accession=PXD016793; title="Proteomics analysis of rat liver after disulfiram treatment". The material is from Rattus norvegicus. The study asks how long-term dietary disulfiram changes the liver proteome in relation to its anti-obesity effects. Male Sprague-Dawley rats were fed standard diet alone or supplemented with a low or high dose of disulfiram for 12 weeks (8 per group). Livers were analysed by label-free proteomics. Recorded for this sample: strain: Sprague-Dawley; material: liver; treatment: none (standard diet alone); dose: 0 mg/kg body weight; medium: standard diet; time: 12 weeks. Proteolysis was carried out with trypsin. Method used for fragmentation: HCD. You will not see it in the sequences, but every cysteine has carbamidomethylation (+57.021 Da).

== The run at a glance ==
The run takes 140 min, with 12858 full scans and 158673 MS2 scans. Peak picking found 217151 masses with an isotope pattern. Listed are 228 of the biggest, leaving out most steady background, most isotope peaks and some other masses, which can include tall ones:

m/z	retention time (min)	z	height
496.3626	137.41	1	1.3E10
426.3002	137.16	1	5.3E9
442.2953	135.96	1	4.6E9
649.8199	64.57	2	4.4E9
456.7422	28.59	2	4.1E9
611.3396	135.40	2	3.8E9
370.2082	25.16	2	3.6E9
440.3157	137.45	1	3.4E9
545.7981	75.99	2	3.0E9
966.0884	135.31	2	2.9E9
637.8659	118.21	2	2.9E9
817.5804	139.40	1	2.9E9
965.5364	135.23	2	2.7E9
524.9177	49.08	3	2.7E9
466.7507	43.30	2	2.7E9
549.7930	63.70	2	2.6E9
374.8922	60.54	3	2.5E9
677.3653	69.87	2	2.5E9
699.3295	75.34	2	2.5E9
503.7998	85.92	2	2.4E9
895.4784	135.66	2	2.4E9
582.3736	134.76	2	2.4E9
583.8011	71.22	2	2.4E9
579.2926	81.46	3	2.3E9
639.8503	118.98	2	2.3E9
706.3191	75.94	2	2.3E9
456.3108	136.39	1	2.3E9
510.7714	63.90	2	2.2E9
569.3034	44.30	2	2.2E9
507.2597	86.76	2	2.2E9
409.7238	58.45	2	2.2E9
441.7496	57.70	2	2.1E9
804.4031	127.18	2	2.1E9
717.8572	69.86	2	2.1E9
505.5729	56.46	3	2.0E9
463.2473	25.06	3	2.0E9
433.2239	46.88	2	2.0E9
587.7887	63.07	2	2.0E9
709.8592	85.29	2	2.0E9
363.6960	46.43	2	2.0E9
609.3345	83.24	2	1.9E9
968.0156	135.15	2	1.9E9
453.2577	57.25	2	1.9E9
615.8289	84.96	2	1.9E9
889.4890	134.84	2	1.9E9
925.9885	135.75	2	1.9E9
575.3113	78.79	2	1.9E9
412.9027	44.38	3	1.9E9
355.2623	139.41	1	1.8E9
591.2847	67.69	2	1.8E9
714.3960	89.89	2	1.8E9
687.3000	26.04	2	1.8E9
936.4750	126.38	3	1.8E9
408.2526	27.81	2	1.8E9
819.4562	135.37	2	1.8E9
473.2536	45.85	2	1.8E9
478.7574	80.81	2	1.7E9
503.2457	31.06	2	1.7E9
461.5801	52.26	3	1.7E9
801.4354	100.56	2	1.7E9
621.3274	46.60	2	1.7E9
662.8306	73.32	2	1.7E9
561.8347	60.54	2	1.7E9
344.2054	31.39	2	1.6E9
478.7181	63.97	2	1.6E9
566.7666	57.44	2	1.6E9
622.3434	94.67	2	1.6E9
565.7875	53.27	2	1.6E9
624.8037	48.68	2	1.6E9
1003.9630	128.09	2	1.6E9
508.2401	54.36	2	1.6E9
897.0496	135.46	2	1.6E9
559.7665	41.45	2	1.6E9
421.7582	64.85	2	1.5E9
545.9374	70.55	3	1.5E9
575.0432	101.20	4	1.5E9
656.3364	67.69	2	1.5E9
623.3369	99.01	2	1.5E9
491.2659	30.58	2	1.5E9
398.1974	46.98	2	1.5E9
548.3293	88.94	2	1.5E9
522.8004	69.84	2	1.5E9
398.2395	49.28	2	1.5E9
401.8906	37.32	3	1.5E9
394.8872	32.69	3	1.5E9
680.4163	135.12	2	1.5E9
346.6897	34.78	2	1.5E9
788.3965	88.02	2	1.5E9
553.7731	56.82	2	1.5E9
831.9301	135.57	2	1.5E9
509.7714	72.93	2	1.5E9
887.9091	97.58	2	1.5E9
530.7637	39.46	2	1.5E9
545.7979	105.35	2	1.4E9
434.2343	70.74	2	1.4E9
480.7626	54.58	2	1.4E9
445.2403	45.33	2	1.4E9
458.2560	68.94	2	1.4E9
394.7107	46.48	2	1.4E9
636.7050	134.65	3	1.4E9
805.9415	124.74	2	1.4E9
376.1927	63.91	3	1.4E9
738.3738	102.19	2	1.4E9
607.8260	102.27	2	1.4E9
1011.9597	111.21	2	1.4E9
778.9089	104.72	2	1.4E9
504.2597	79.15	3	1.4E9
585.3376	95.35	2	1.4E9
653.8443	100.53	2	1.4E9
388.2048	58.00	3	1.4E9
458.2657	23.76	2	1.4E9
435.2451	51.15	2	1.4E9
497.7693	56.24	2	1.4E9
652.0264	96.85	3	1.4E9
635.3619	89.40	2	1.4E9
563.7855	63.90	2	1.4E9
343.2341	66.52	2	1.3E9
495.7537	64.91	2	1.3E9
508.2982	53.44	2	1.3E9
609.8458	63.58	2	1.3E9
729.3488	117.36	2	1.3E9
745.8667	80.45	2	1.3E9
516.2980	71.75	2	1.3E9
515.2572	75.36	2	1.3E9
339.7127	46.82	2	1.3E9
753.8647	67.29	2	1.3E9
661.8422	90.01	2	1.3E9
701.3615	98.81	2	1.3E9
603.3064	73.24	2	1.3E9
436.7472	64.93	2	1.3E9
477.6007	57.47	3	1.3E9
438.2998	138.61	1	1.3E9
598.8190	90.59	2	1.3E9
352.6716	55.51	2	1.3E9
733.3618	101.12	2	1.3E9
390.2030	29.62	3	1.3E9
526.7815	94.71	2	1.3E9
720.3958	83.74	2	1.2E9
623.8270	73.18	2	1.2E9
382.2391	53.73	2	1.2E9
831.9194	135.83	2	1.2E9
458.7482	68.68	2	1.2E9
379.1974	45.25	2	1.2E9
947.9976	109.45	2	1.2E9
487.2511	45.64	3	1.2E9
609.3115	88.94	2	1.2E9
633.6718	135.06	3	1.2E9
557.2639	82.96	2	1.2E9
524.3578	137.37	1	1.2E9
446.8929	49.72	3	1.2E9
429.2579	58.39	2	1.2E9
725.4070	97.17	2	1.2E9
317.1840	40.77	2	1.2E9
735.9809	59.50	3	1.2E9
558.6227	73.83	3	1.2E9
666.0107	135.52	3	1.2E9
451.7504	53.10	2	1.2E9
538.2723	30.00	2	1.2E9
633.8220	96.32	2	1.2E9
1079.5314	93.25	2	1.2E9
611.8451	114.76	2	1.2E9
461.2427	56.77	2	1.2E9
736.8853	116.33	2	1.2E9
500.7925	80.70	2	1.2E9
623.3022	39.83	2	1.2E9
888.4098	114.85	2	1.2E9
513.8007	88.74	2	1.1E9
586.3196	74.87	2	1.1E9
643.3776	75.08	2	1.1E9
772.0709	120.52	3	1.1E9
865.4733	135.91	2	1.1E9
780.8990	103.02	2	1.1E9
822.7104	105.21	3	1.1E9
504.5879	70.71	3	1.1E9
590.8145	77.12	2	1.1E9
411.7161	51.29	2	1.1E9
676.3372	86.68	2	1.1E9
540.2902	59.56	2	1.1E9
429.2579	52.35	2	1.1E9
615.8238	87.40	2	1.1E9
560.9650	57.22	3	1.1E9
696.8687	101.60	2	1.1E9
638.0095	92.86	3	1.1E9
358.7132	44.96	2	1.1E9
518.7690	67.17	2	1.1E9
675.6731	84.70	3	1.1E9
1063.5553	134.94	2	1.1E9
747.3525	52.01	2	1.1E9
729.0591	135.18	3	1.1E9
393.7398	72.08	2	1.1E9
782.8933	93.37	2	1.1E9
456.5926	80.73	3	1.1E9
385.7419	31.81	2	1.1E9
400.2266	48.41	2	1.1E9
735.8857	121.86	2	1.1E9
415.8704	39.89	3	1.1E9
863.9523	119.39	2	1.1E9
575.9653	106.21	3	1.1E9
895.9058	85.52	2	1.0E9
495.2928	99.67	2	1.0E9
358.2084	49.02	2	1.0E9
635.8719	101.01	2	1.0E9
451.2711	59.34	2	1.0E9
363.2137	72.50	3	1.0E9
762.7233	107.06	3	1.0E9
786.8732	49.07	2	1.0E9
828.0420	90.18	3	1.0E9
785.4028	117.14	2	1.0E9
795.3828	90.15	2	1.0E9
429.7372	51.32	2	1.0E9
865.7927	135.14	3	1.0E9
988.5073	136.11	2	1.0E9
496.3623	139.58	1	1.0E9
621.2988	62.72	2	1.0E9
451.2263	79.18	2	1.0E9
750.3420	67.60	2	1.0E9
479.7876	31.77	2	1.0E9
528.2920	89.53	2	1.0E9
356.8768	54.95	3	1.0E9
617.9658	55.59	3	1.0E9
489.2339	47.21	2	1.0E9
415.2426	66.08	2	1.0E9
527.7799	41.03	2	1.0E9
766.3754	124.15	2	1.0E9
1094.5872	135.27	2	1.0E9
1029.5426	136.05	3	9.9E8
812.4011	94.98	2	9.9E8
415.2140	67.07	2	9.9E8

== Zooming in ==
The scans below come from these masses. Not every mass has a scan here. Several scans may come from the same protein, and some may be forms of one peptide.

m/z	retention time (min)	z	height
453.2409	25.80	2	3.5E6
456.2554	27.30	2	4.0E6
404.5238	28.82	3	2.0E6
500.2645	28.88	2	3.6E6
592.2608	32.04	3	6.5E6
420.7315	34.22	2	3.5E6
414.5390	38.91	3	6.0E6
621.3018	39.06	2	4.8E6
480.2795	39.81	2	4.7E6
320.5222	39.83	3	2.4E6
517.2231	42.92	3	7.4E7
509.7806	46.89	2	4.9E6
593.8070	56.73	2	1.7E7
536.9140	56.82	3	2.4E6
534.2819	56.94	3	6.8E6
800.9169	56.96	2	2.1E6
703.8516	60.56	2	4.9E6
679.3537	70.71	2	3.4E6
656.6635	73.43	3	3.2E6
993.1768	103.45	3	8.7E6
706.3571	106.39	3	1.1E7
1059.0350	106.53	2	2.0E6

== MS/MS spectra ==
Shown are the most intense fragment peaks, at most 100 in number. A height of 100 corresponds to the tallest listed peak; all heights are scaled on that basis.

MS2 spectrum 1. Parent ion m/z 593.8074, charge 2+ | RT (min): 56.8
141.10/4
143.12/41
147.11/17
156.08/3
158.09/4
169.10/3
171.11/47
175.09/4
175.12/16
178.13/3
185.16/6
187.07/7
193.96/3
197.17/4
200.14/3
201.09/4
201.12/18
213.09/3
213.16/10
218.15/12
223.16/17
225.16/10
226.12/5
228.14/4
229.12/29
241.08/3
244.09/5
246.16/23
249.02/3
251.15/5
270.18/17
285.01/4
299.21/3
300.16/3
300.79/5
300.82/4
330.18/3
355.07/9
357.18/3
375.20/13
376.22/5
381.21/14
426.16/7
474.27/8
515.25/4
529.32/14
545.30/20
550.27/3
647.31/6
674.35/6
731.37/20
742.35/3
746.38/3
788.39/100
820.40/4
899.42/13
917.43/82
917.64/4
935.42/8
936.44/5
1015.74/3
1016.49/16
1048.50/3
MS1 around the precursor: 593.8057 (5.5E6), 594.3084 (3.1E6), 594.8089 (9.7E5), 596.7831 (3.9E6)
Peak assignments: a_2 at 143.12 | y_1-NH3 at 158.09 | b_2 at 171.11 | y_1 at 175.12 | LV-CO internal at 185.16 | EG internal at 187.07 | EA internal at 201.09 | VE-CO internal at 201.12 | LV internal at 213.16 | VE internal at 229.12 | EGG internal at 244.09 | y_2 at 246.16 | b_3 at 270.18 | EAV internal at 300.16 | y_7-H2O++ at 357.18 | y_3 at 375.20 | b_4-H2O at 381.21 | y_4 at 474.27 | y_5 at 545.30 | y_6 at 674.35 | y_7 at 731.37 | y_8 at 788.39 | y_9-H2O at 899.42 | y_9 at 917.43 | y_10 at 1016.49
Peptide: GLVEGGEAVEAR
Posterior probability: 99%
Source protein: Cingulin (Cgn, A0ABK0LBY8)

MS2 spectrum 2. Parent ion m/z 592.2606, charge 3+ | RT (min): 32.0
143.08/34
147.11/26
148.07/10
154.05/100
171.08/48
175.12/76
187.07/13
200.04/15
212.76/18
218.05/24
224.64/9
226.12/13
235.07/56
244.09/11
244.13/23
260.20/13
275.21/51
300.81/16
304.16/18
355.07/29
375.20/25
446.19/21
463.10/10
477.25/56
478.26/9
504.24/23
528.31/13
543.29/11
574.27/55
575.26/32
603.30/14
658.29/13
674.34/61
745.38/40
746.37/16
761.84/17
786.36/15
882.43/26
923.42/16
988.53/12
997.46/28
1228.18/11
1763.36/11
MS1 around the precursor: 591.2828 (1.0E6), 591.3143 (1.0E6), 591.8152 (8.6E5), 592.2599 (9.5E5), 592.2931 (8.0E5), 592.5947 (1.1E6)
Peak assignments: b_2-CH4SO at 171.08 | y_1 at 175.12 | b_2 at 235.07 | y_2 at 304.16 | y_3 at 375.20 | y_4 at 504.24 | y_5 at 603.30 | y_6 at 674.34 | y_7 at 745.38 | y_14-H2O++ at 761.84 | y_8 at 882.43 | y_9 at 997.46
Peptide: SM(ox)QDATQDHAAVEAER
Posterior probability: 99%
Source protein: Cingulin (Cgn, A0ABK0LBY8)

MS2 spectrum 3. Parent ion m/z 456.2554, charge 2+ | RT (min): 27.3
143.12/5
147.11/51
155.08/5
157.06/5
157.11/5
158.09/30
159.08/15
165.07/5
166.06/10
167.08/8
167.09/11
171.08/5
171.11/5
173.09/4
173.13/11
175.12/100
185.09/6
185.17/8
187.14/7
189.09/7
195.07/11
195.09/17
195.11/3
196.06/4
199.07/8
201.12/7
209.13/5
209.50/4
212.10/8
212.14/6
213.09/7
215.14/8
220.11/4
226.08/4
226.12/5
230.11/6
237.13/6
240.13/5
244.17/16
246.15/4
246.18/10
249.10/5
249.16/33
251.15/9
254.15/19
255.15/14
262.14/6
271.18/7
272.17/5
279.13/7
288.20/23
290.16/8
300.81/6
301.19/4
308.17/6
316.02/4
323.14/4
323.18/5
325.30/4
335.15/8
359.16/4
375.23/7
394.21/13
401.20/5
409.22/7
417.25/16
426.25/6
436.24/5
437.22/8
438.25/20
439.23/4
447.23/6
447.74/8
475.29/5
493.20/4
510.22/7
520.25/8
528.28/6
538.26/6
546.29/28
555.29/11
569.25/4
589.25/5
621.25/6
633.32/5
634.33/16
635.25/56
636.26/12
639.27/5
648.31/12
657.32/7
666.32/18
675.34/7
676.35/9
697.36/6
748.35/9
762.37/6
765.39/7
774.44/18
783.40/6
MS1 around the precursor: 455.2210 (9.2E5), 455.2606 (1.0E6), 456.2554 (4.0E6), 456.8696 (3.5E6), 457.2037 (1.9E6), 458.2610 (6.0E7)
Peak assignments: y_1 at 147.11 | a_2 at 167.09 | b_2 at 195.09 | y_2 at 246.18 | b_3-H2O at 290.16 | b_3 at 308.17 | a_4 at 409.22 | b_4 at 437.22 | prec-NH3++ at 447.74 | y_4 at 475.29 | b_5-H2O at 520.25 | b_5 at 538.26 | b_6-H2O at 648.31 | b_6 at 666.32 | b_7 at 765.39 | y_7 at 774.44
Peptide: HGLETQVK
Posterior probability: 90%
Source protein: Cingulin (Cgn, A0ABK0LBY8)

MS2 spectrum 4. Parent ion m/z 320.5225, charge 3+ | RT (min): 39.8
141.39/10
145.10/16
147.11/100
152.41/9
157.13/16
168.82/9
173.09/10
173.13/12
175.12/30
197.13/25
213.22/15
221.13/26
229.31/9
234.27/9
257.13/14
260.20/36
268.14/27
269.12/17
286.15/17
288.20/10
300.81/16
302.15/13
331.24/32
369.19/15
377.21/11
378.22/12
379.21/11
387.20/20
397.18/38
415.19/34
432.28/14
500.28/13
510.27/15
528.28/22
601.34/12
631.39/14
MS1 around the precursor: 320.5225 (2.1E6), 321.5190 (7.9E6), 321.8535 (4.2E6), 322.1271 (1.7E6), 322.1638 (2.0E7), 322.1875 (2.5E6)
Peak assignments: TA-CO internal at 145.10 | y_1 at 147.11 | TA internal at 173.09 | y_2 at 260.20 | b_2-H2O at 268.14 | b_2-NH3 at 269.12 | b_2 at 286.15 | y_3 at 331.24 | a_3 at 387.20 | b_3-H2O at 397.18 | b_3 at 415.19 | y_4 at 432.28 | a_4 at 500.28 | b_4-H2O at 510.27 | b_4 at 528.28
Peptide: ERELTALK
Posterior probability: 99%
Source protein: Cingulin (Cgn, A0ABK0LBY8)

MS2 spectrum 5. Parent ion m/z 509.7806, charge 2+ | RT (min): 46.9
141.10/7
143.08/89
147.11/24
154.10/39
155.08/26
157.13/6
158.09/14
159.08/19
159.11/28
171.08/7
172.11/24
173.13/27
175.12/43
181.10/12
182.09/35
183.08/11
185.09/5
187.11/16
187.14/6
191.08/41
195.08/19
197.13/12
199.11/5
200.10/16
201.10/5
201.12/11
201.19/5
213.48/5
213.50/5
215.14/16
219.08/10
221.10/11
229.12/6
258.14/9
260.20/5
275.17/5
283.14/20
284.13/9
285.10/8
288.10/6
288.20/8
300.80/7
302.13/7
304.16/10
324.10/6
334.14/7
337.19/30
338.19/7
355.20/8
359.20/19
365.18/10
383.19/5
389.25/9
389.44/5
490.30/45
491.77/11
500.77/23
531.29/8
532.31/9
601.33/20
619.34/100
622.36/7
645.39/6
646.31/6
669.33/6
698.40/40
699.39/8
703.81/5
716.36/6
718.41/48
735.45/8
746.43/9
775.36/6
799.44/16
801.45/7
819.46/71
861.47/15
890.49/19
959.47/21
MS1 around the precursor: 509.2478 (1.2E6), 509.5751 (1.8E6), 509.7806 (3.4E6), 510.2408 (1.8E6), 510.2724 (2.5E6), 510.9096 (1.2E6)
Peak assignments: y_1-NH3 at 158.09 | a_2 at 172.11 | y_1 at 175.12 | b_2-H2O at 182.09 | b_2-NH3 at 183.08 | b_2 at 200.10 | b_3-H2O at 283.14 | b_3-NH3 at 284.13 | y_2 at 288.20 | b_4-NH3 at 383.19 | y_3 at 389.25 | y_4 at 490.30 | prec-H2O++ at 500.77 | y_5-H2O at 601.33 | y_5 at 619.34 | y_6 at 718.41 | y_7-H2O at 801.45 | y_7 at 819.46 | y_8 at 890.49
Peptide: QATVETTLR
Posterior probability: 99%
Source protein: Cingulin (Cgn, A0ABK0LBY8)
Likely co-fragmented peptide: SMSVYCTPNKPSR, 3+, precursor 509.57. Ions: b_2 at 219.08 | y_3 at 359.20 | y_6 at 698.40 | y_7 at 799.44 | y_8 at 959.47

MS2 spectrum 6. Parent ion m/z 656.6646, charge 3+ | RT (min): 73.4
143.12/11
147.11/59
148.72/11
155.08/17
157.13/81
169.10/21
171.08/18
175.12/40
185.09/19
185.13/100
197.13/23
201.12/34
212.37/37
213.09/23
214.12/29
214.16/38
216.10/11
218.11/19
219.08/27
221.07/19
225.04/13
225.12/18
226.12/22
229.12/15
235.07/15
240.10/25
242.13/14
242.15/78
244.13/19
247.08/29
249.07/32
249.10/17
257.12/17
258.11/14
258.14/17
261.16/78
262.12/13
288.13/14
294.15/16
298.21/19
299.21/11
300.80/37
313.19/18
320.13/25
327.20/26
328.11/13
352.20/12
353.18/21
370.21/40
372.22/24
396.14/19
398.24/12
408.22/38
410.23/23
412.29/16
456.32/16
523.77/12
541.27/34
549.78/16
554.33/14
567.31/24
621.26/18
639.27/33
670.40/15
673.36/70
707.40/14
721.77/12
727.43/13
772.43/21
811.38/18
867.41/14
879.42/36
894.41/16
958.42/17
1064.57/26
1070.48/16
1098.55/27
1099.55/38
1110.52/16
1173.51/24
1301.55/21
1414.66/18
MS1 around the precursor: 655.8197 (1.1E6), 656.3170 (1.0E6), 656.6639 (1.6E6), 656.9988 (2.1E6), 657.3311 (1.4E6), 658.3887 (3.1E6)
Peak assignments: y_1 at 147.11 | a_2 at 157.13 | b_2 at 185.13 | y_2-H2O at 258.14 | b_3 at 298.21 | b_5 at 554.33 | y_4 at 567.31 | y_6 at 811.38 | y_7 at 958.42 | y_9 at 1173.51 | y_10 at 1301.55 | y_11 at 1414.66
Peptide: LALQQLQSQM(ox)EDYKEK
Posterior probability: 99%
Source protein: Cingulin (Cgn, A0ABK0LBY8)

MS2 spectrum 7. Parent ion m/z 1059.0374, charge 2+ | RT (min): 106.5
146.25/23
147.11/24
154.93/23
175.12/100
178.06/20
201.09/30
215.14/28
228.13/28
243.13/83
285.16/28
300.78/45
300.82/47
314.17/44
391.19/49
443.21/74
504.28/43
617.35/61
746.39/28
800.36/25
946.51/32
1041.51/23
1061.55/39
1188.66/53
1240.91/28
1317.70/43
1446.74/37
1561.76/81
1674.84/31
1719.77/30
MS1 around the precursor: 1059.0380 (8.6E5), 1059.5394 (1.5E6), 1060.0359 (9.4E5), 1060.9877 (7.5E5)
Peak assignments: y_1 at 175.12 | EA internal at 201.09 | a_2 at 215.14 | b_2 at 243.13 | b_3 at 314.17 | y_3 at 391.19 | b_4 at 443.21 | y_4 at 504.28 | y_5 at 617.35 | b_7 at 800.36 | y_8 at 946.51 | y_10 at 1188.66 | y_11 at 1317.70 | y_12 at 1446.74 | y_13 at 1561.76 | y_14 at 1674.84
Peptide: LEAELDEEKNTVELLTDR
Posterior probability: 99%
Source protein: Cingulin (Cgn, A0ABK0LBY8)

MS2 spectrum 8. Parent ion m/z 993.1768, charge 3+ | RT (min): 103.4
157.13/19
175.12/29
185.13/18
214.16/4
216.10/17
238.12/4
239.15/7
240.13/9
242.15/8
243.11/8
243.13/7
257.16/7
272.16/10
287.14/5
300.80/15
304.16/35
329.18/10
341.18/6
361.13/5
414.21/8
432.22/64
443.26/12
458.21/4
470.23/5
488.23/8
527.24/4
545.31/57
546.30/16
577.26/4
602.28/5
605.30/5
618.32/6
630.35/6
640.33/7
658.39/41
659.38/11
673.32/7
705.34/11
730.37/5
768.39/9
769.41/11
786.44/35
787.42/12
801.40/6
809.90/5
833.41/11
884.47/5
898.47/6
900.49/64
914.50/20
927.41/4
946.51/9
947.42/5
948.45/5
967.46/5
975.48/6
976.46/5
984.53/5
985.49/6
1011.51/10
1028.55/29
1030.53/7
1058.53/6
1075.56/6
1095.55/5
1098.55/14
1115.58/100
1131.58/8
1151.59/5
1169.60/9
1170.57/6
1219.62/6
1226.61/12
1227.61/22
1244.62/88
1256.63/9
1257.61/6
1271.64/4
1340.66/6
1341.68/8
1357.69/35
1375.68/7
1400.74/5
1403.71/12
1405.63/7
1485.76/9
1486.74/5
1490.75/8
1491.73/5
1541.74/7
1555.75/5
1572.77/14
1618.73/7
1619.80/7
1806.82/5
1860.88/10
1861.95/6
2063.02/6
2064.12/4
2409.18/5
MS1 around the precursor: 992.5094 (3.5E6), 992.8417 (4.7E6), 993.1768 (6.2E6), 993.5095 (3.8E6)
Peak assignments: a_2 at 157.13 | y_1 at 175.12 | b_2 at 185.13 | LQ-CO internal at 214.16 | SQ internal at 216.10 | LQ internal at 242.15 | QN internal at 243.11 | LE internal at 243.13 | QK internal at 257.16 | b_3 at 272.16 | y_2-NH3 at 287.14 | y_2 at 304.16 | SQL internal at 329.18 | b_4-H2O at 341.18 | SSEG internal at 361.13 | y_3-H2O at 414.21 | y_3 at 432.22 | b_5-H2O at 470.23 | b_5 at 488.23 | b_6-H2O at 527.24 | y_4 at 545.31 | PSASFS internal at 577.26 | b_7-H2O at 640.33 | y_5 at 658.39 | b_8-H2O at 768.39 | y_6-NH3 at 769.41 | y_6 at 786.44 | b_16-NH3++ at 801.40 | b_16++ at 809.90 | y_7 at 900.49 | b_9 at 914.50 | y_8-NH3 at 1011.51 | y_8 at 1028.55 | b_21++ at 1095.55 | y_9-NH3 at 1098.55 | y_9 at 1115.58 | b_12-H2O at 1151.59 | b_12 at 1169.60 | y_10-H2O at 1226.61 | y_10-NH3 at 1227.61 | y_10 at 1244.62 | b_13 at 1256.63 | y_11-NH3 at 1340.66 | y_11-NH3 isotope at 1341.68 | y_11 at 1357.69 | b_14 at 1403.71 | y_12 at 1485.76 | b_15 at 1490.75 | y_13-NH3 at 1555.75 | y_13 at 1572.77 | y_16-NH3 at 1860.88
Peptide: LASSEGLQKPSASFSQLESQNQLLQER picked at isotope +2
Posterior probability: 99%
Source protein: Cingulin (Cgn, A0ABK0LBY8)

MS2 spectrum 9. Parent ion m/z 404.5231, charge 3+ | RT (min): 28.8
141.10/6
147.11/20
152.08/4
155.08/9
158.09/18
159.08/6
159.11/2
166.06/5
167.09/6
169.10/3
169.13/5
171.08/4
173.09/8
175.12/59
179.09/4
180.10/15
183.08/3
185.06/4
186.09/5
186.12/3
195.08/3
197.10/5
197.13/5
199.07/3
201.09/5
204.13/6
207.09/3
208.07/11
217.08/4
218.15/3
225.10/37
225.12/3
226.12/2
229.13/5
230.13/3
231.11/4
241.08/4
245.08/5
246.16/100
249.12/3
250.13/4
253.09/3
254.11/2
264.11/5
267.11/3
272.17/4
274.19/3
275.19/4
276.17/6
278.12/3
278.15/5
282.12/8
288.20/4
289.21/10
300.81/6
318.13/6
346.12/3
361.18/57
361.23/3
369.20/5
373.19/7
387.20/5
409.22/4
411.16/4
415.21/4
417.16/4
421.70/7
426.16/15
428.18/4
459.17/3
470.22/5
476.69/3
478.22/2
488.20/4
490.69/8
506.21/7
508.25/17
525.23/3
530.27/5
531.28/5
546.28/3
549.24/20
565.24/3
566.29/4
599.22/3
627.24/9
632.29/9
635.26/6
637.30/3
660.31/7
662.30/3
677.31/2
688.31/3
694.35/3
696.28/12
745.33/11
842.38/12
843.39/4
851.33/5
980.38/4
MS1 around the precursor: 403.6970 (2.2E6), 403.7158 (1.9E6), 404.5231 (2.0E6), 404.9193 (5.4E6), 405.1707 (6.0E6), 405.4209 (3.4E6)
Peak assignments: y_1 at 147.11 | a_2 at 173.09 | b_2-H2O at 183.08 | b_2 at 201.09 | b_3-H2O at 254.11 | y_2 at 278.15 | y_3 at 415.21 | y_8++ at 421.70 | y_9++ at 470.22 | y_6 at 688.31 | y_7 at 745.33 | y_8 at 842.38
Peptide: EAAPPGSADHMK picked at isotope +1
Posterior probability: 90%
Source protein: Cingulin (Cgn, A0ABK0LBY8)

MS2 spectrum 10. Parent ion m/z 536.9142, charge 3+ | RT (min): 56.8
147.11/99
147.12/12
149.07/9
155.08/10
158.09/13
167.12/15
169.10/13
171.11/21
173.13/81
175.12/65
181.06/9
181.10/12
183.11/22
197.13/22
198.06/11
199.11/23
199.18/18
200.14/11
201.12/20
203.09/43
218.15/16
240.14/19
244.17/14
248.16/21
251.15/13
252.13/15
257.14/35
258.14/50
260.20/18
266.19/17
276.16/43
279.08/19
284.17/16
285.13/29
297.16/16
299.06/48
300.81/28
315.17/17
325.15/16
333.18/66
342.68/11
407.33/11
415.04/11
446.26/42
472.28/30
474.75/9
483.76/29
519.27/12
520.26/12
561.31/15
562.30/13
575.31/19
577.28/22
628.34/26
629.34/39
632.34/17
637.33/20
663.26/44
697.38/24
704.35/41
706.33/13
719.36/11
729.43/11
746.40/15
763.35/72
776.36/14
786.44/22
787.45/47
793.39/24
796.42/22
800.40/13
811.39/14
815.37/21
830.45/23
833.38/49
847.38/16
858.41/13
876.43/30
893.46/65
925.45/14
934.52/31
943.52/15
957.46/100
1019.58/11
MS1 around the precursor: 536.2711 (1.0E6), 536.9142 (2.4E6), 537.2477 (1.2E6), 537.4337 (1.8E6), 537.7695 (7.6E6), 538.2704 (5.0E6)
Peak assignments: y_1 at 147.11 | y_2-H2O at 258.14 | y_2 at 276.16 | y_3-H2O at 315.17 | y_3 at 333.18 | y_4 at 446.26 | y_5 at 575.31 | b_5 at 663.26 | y_6 at 704.35 | b_6 at 776.36 | y_7-H2O at 815.37 | y_7 at 833.38
Peptide: M(ox)EKEEIEEELGEK
Posterior probability: 99%
Source protein: Cingulin (Cgn, A0ABK0LBY8)

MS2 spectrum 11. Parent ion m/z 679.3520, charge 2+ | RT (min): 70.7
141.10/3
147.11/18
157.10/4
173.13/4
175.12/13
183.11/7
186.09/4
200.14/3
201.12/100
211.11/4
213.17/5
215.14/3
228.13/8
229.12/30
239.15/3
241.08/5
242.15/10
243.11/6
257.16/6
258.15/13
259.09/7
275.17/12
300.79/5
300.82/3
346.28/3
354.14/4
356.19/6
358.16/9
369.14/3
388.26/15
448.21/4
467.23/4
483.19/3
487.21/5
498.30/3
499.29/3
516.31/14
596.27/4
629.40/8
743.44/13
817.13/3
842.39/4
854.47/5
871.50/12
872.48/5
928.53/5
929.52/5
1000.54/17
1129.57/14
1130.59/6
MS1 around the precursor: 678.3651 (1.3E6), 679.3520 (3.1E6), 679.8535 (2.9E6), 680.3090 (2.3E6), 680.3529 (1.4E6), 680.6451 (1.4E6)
Peak assignments: y_1 at 147.11 | NL-CO internal at 200.14 | a_2 at 201.12 | b_2-H2O at 211.11 | NL internal at 228.13 | b_2 at 229.12 | EE-H2O internal at 241.08 | LQ internal at 242.15 | QN internal at 243.11 | y_2-H2O at 257.16 | y_2-NH3 at 258.15 | EE internal at 259.09 | y_2 at 275.17 | QNL internal at 356.19 | b_3 at 358.16 | y_3 at 388.26 | b_4 at 487.21 | y_4-NH3 at 499.29 | y_4 at 516.31 | y_5 at 629.40 | y_6 at 743.44 | b_7 at 842.39 | y_7-NH3 at 854.47 | y_7 at 871.50 | y_8 at 1000.54 | y_9 at 1129.57
Peptide: DLEEQNLQLQK
Posterior probability: 99%
Source protein: Cingulin (Cgn, A0ABK0LBY8)

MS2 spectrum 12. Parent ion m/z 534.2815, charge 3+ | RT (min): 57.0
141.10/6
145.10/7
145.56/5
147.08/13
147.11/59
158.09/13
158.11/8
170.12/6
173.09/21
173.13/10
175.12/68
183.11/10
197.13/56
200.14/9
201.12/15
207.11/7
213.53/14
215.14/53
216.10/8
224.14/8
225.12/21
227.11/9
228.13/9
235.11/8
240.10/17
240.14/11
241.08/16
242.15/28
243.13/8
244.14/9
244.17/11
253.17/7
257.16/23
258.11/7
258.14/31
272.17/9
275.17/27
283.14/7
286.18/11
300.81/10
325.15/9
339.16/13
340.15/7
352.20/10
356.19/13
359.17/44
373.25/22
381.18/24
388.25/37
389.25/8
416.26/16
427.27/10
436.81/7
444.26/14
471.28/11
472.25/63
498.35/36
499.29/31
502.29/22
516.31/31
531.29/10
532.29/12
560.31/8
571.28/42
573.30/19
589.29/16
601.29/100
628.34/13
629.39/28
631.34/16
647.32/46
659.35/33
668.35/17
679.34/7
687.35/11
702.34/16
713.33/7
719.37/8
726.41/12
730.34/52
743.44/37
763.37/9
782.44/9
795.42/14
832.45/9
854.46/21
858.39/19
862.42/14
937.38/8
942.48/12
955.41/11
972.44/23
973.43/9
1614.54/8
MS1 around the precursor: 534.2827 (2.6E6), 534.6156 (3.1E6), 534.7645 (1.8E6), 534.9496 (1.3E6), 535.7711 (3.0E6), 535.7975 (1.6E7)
Relative to scan 11, this peptide measures about 243.13 Da heavier. Shared peaks include scan 11's y_1, y_2, y_3, y_4, y_5 and y_6. Shifted by that mass: scan 11's b_2 to 472.25 (b_4 here), b_3 to 601.29 (b_5 here), b_4 to 730.34 (b_6 here).
Peak assignments: y_1 at 147.11 | b_2-NH3 at 227.11 | b_2 at 244.14 | y_2-H2O at 257.16 | y_2-NH3 at 258.14 | y_2 at 275.17 | QNL internal at 356.19 | b_3 at 359.17 | y_3 at 388.25 | a_4 at 444.26 | b_4 at 472.25 | y_4-NH3 at 499.29 | y_4 at 516.31 | a_5 at 573.30 | b_5 at 601.29 | y_5 at 629.39 | a_6 at 702.34 | y_6-NH3 at 726.41 | b_6 at 730.34 | y_6 at 743.44 | y_7-NH3 at 854.46 | b_7 at 858.39 | b_8-NH3 at 955.41 | b_8 at 972.44
Peptide: SRDLEEQNLQLQK
Posterior probability: 99%
Source protein: Cingulin (Cgn, A0ABK0LBY8)

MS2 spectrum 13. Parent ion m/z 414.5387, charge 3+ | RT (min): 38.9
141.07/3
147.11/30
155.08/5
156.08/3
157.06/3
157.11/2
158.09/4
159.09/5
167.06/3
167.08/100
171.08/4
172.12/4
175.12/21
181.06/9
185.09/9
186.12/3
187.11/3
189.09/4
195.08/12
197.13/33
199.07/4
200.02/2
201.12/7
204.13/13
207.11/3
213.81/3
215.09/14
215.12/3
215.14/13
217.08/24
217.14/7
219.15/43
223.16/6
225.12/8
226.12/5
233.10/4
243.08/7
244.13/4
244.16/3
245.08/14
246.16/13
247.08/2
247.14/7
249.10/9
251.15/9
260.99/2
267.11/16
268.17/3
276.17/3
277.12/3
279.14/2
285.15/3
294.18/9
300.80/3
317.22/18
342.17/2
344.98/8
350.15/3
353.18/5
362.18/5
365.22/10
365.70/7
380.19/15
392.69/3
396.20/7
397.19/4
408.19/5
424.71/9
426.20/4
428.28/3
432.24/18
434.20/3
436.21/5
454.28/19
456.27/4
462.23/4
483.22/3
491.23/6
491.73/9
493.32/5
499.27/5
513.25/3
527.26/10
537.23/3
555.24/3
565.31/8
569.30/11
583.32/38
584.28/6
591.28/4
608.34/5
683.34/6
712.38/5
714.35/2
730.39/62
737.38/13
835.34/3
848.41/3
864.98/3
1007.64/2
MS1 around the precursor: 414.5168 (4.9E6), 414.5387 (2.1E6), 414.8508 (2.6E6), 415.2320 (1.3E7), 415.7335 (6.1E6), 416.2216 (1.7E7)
Peak assignments: y_1-NH3 at 158.09 | Imm-W at 159.09 | y_1 at 175.12 | a_2 at 215.14 | b_2-H2O at 225.12 | y_2 at 246.16 | y_4++ at 285.15 | y_5++ at 342.17 | b_3-H2O at 353.18 | y_6++ at 392.69 | y_3 at 432.24 | y_7++ at 436.21 | y_8-H2O++ at 491.23 | y_8-NH3++ at 491.73 | y_4 at 569.30 | y_5 at 683.34
Peptide: ELQSTNHWAR
Posterior probability: 90%
Source protein: Cingulin (Cgn, A0ABK0LBY8)
Likely co-fragmented peptide: VFEHIGK, 2+, precursor 415.23. Ions: y_1 at 147.11 | y_2 at 204.13 | b_2 at 247.14 | y_3 at 317.22 | y_4 at 454.28 | b_4 at 513.25 | y_5 at 583.32 | y_6 at 730.39

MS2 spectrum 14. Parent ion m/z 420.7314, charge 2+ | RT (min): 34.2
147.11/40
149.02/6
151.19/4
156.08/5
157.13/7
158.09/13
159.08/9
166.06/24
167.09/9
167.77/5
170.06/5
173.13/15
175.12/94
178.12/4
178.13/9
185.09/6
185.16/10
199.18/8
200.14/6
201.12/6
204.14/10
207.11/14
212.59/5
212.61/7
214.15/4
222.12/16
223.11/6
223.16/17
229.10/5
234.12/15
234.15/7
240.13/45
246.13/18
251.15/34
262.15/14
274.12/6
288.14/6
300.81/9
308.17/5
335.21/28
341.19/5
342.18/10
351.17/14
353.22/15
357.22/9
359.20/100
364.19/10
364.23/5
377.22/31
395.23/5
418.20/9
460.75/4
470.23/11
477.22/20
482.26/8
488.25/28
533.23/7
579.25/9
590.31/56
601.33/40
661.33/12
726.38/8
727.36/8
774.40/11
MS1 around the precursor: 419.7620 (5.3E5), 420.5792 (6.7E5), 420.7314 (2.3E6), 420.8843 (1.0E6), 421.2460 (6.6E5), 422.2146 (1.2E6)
Peak assignments: y_1-NH3 at 158.09 | y_1 at 175.12 | PS internal at 185.09 | b_2-H2O at 222.12 | b_2-NH3 at 223.11 | b_2 at 240.13 | y_2 at 262.15 | b_3-H2O at 335.21 | y_3-H2O at 341.19 | y_3-NH3 at 342.18 | b_3 at 353.22 | y_3 at 359.20 | y_4-H2O at 470.23 | y_4 at 488.25 | y_5 at 601.33
Peptide: (pyro)-QKLEPSR
Posterior probability: 99%
Source protein: Cingulin (Cgn, A0ABK0LBY8)

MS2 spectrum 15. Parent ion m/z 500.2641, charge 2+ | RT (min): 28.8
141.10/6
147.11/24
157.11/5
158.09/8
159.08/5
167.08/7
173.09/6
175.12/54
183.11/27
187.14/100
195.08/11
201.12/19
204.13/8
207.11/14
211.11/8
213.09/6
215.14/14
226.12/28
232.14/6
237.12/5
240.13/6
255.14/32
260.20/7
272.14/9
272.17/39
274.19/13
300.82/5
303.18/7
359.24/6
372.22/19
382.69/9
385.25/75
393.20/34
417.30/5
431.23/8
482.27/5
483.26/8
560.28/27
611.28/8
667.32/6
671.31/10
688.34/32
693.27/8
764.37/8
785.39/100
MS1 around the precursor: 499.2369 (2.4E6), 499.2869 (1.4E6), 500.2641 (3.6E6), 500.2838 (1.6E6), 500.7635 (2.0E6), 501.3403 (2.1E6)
Peak assignments: y_1-H2O at 157.11 | y_1-NH3 at 158.09 | y_1 at 175.12 | a_2 at 187.14 | b_2 at 215.14 | PQ internal at 226.12 | y_2 at 303.18 | y_6++ at 393.20 | y_3 at 431.23 | y_4 at 560.28 | y_5-NH3 at 671.31 | y_5 at 688.34 | y_6 at 785.39
Peptide: TLPQEQQR
Posterior probability: 99%
Source protein: Cingulin (Cgn, A0ABK0LBY8)

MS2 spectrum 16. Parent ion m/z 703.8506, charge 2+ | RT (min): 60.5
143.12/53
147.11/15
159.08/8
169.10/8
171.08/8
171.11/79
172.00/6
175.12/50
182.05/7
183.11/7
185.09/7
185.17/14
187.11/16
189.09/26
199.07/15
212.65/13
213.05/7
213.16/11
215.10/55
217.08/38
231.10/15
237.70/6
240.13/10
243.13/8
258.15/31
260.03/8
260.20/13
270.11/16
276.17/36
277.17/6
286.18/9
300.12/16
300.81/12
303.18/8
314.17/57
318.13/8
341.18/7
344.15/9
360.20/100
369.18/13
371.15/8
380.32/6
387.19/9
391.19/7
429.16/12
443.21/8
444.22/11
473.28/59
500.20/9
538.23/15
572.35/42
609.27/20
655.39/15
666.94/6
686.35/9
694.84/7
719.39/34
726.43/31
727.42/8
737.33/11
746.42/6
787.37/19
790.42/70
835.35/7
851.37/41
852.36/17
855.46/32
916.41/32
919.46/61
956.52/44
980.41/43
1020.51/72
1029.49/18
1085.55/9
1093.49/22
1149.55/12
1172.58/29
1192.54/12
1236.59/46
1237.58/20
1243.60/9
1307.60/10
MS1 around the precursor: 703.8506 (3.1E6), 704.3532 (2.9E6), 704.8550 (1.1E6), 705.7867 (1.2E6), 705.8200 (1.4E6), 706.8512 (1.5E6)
Peak assignments: a_2 at 143.12 | AS internal at 159.08 | b_2 at 171.11 | y_1 at 175.12 | VL-CO internal at 185.17 | SE-CO internal at 189.09 | SE-H2O internal at 199.07 | VL internal at 213.16 | SE internal at 217.08 | ET internal at 231.10 | b_3-H2O at 240.13 | b_3 at 258.15 | SET-H2O internal at 300.12 | y_2 at 303.18 | SET internal at 318.13 | y_3 at 360.20 | b_4-H2O at 369.18 | b_4 at 387.19 | y_4 at 473.28 | y_5 at 572.35 | y_6-CH4SO at 655.39 | prec-H2O++ at 694.84 | y_6 at 719.39 | y_7-CH4SO at 726.43 | y_7 at 790.42 | b_8 at 835.35 | b_9-H2O at 916.41 | y_8 at 919.46 | y_9-CH4SO at 956.52 | y_9 at 1020.51 | b_10-H2O at 1029.49 | y_10 at 1149.55 | y_11 at 1236.59 | y_12 at 1307.60
Peptide: VASETEAM(ox)VLGQR
Posterior probability: 99%
Source protein: Cingulin (Cgn, A0ABK0LBY8)
Likely co-fragmented peptide: VDVLENQAM(ox)DTR, 2+, precursor 703.83. Ions: b_2 at 215.10 | y_2 at 276.17 | b_3 at 314.17 | y_4 at 538.23 | y_5 at 609.27 | y_6 at 737.33 | y_7 at 851.37 | y_8 at 980.41

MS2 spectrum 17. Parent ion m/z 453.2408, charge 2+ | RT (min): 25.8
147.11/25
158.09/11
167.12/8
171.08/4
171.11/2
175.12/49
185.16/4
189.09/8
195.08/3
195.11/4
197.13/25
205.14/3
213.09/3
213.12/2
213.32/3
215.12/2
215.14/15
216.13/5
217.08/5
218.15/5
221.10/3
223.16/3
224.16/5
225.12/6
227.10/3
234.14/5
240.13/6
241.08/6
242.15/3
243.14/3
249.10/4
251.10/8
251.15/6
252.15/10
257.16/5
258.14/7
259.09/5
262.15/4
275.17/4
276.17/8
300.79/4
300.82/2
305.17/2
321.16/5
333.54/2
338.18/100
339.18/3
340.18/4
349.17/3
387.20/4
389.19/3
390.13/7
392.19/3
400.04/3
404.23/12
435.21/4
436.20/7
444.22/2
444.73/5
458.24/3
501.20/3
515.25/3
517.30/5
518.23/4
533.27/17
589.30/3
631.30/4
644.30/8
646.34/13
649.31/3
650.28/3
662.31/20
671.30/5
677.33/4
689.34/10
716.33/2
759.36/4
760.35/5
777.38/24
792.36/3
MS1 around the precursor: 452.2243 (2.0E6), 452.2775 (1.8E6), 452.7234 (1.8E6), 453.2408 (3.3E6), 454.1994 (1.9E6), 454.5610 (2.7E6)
Peak assignments: y_1 at 147.11 | b_4-NH3++ at 251.10 | y_2-H2O at 257.16 | y_2-NH3 at 258.14 | y_2 at 275.17 | b_3 at 389.19 | prec-NH3++ at 444.73 | b_4-NH3 at 501.20 | y_4 at 517.30 | b_4 at 518.23 | b_5 at 631.30 | y_5 at 646.34 | b_6 at 759.36 | y_6-NH3 at 760.35 | y_6 at 777.38
Peptide: KMEELQK
Posterior probability: 99%
Source protein: Cingulin (Cgn, A0ABK0LBY8)

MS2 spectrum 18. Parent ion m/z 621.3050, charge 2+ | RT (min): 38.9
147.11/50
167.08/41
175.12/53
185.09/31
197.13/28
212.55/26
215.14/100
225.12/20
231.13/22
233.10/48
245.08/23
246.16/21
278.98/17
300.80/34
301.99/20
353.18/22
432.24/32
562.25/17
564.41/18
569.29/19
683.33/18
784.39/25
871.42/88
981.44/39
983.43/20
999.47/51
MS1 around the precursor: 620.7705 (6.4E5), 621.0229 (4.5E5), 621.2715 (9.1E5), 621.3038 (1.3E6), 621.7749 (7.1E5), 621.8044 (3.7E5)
The same neutral mass as scan 13, at another charge and at about the same time. Recurring here: that scan's y_1, y_2, y_3, y_4 and y_5.
Peak assignments: y_1 at 175.12 | a_2 at 215.14 | b_2-H2O at 225.12 | y_2 at 246.16 | b_3-H2O at 353.18 | y_3 at 432.24 | y_4 at 569.29 | y_5 at 683.33 | y_6 at 784.39 | y_7 at 871.42 | y_8 at 999.47
Peptide: ELQSTNHWAR
Posterior probability: 99%
Source protein: Cingulin (Cgn, A0ABK0LBY8)

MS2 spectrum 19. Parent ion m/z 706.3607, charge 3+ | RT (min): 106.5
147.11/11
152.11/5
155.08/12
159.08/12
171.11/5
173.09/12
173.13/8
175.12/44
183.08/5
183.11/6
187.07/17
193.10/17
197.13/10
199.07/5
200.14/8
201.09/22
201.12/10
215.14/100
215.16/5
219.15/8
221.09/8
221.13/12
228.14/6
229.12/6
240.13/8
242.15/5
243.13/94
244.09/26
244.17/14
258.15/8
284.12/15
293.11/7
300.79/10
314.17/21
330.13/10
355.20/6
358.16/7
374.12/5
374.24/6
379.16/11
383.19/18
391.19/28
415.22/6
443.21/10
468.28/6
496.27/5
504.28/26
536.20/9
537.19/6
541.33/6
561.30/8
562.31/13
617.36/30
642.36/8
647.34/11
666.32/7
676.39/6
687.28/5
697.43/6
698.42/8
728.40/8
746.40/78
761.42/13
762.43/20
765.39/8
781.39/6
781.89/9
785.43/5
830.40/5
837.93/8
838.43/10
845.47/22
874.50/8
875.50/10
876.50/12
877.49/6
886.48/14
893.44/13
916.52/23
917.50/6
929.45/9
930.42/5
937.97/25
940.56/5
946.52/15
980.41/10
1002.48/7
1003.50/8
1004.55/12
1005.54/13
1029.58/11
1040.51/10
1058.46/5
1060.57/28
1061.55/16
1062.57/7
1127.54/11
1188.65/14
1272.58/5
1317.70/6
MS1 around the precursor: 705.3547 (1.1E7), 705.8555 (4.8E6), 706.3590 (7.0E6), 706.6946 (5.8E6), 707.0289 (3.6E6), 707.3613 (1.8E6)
The same neutral mass as scan 7, in a different charge state and at about the same time. Recurring here: scan 7's b_4, y_1, y_3, y_4, y_5, y_8, y_10 and y_11.
Peak assignments: EA-CO internal at 173.09 | TV-CO internal at 173.13 | y_1 at 175.12 | EA-H2O internal at 183.08 | TV-H2O internal at 183.11 | EA internal at 201.09 | TV internal at 201.12 | a_2 at 215.14 | LD internal at 229.12 | EK-H2O internal at 240.13 | b_2 at 243.13 | EK internal at 258.15 | b_3 at 314.17 | EAE internal at 330.13 | ELD internal at 358.16 | DEE internal at 374.12 | y_3 at 391.19 | a_4 at 415.22 | b_4 at 443.21 | y_4 at 504.28 | y_5 at 617.36 | y_6-H2O at 728.40 | y_6 at 746.40 | y_13++ at 781.39 | y_13++ isotope at 781.89 | y_14++ at 837.93 | y_14++ isotope at 838.43 | y_7 at 845.47 | y_15-H2O++ at 893.44 | y_16-NH3++ at 929.45 | y_16++ at 937.97 | y_8 at 946.52 | y_17++ at 1002.48 | y_9 at 1060.57 | y_10 at 1188.65 | b_11 at 1272.58 | y_11 at 1317.70
Peptide: LEAELDEEKNTVELLTDR
Posterior probability: 99%
Source protein: Cingulin (Cgn, A0ABK0LBY8)

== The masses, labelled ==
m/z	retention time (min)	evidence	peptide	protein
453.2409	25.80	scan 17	KMEELQK	Cgn
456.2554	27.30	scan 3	HGLETQVK	Cgn
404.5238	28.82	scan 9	EAAPPGSADHMK picked at isotope +1	Cgn
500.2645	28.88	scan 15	TLPQEQQR	Cgn
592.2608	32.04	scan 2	SM(ox)QDATQDHAAVEAER	Cgn
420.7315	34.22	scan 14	(pyro)-QKLEPSR	Cgn
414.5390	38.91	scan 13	ELQSTNHWAR	Cgn
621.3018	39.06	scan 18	ELQSTNHWAR	Cgn
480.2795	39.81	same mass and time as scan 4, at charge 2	ERELTALK	Cgn
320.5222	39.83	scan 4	ERELTALK	Cgn
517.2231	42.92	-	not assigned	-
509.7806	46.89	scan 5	QATVETTLR	Cgn
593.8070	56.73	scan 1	GLVEGGEAVEAR	Cgn
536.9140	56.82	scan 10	M(ox)EKEEIEEELGEK	Cgn
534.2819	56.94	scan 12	SRDLEEQNLQLQK	Cgn
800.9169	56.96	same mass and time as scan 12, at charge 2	SRDLEEQNLQLQK	Cgn
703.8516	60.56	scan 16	VASETEAM(ox)VLGQR	Cgn
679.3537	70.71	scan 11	DLEEQNLQLQK	Cgn
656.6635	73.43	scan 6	LALQQLQSQM(ox)EDYKEK	Cgn
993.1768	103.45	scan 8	LASSEGLQKPSASFSQLESQNQLLQER picked at isotope +2	Cgn
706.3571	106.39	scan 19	LEAELDEEKNTVELLTDR	Cgn
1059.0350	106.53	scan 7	LEAELDEEKNTVELLTDR	Cgn

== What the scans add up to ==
- Scans 1, 2, 3, 4, 5, 6, 7, 8, 9, 10, 11, 12, 13, 14, 15, 16, 17, 18 and 19: 17 peptides of Cingulin (Cgn, A0ABK0LBY8). These scans cover residues 198-205, 224-233, 298-309, 361-367, 393-399, 449-456, 504-511, 542-557, 604-616, 686-698, 715-736, 761-772, 877-892, 984-1001 and 1044-1070 of its 1213 residues.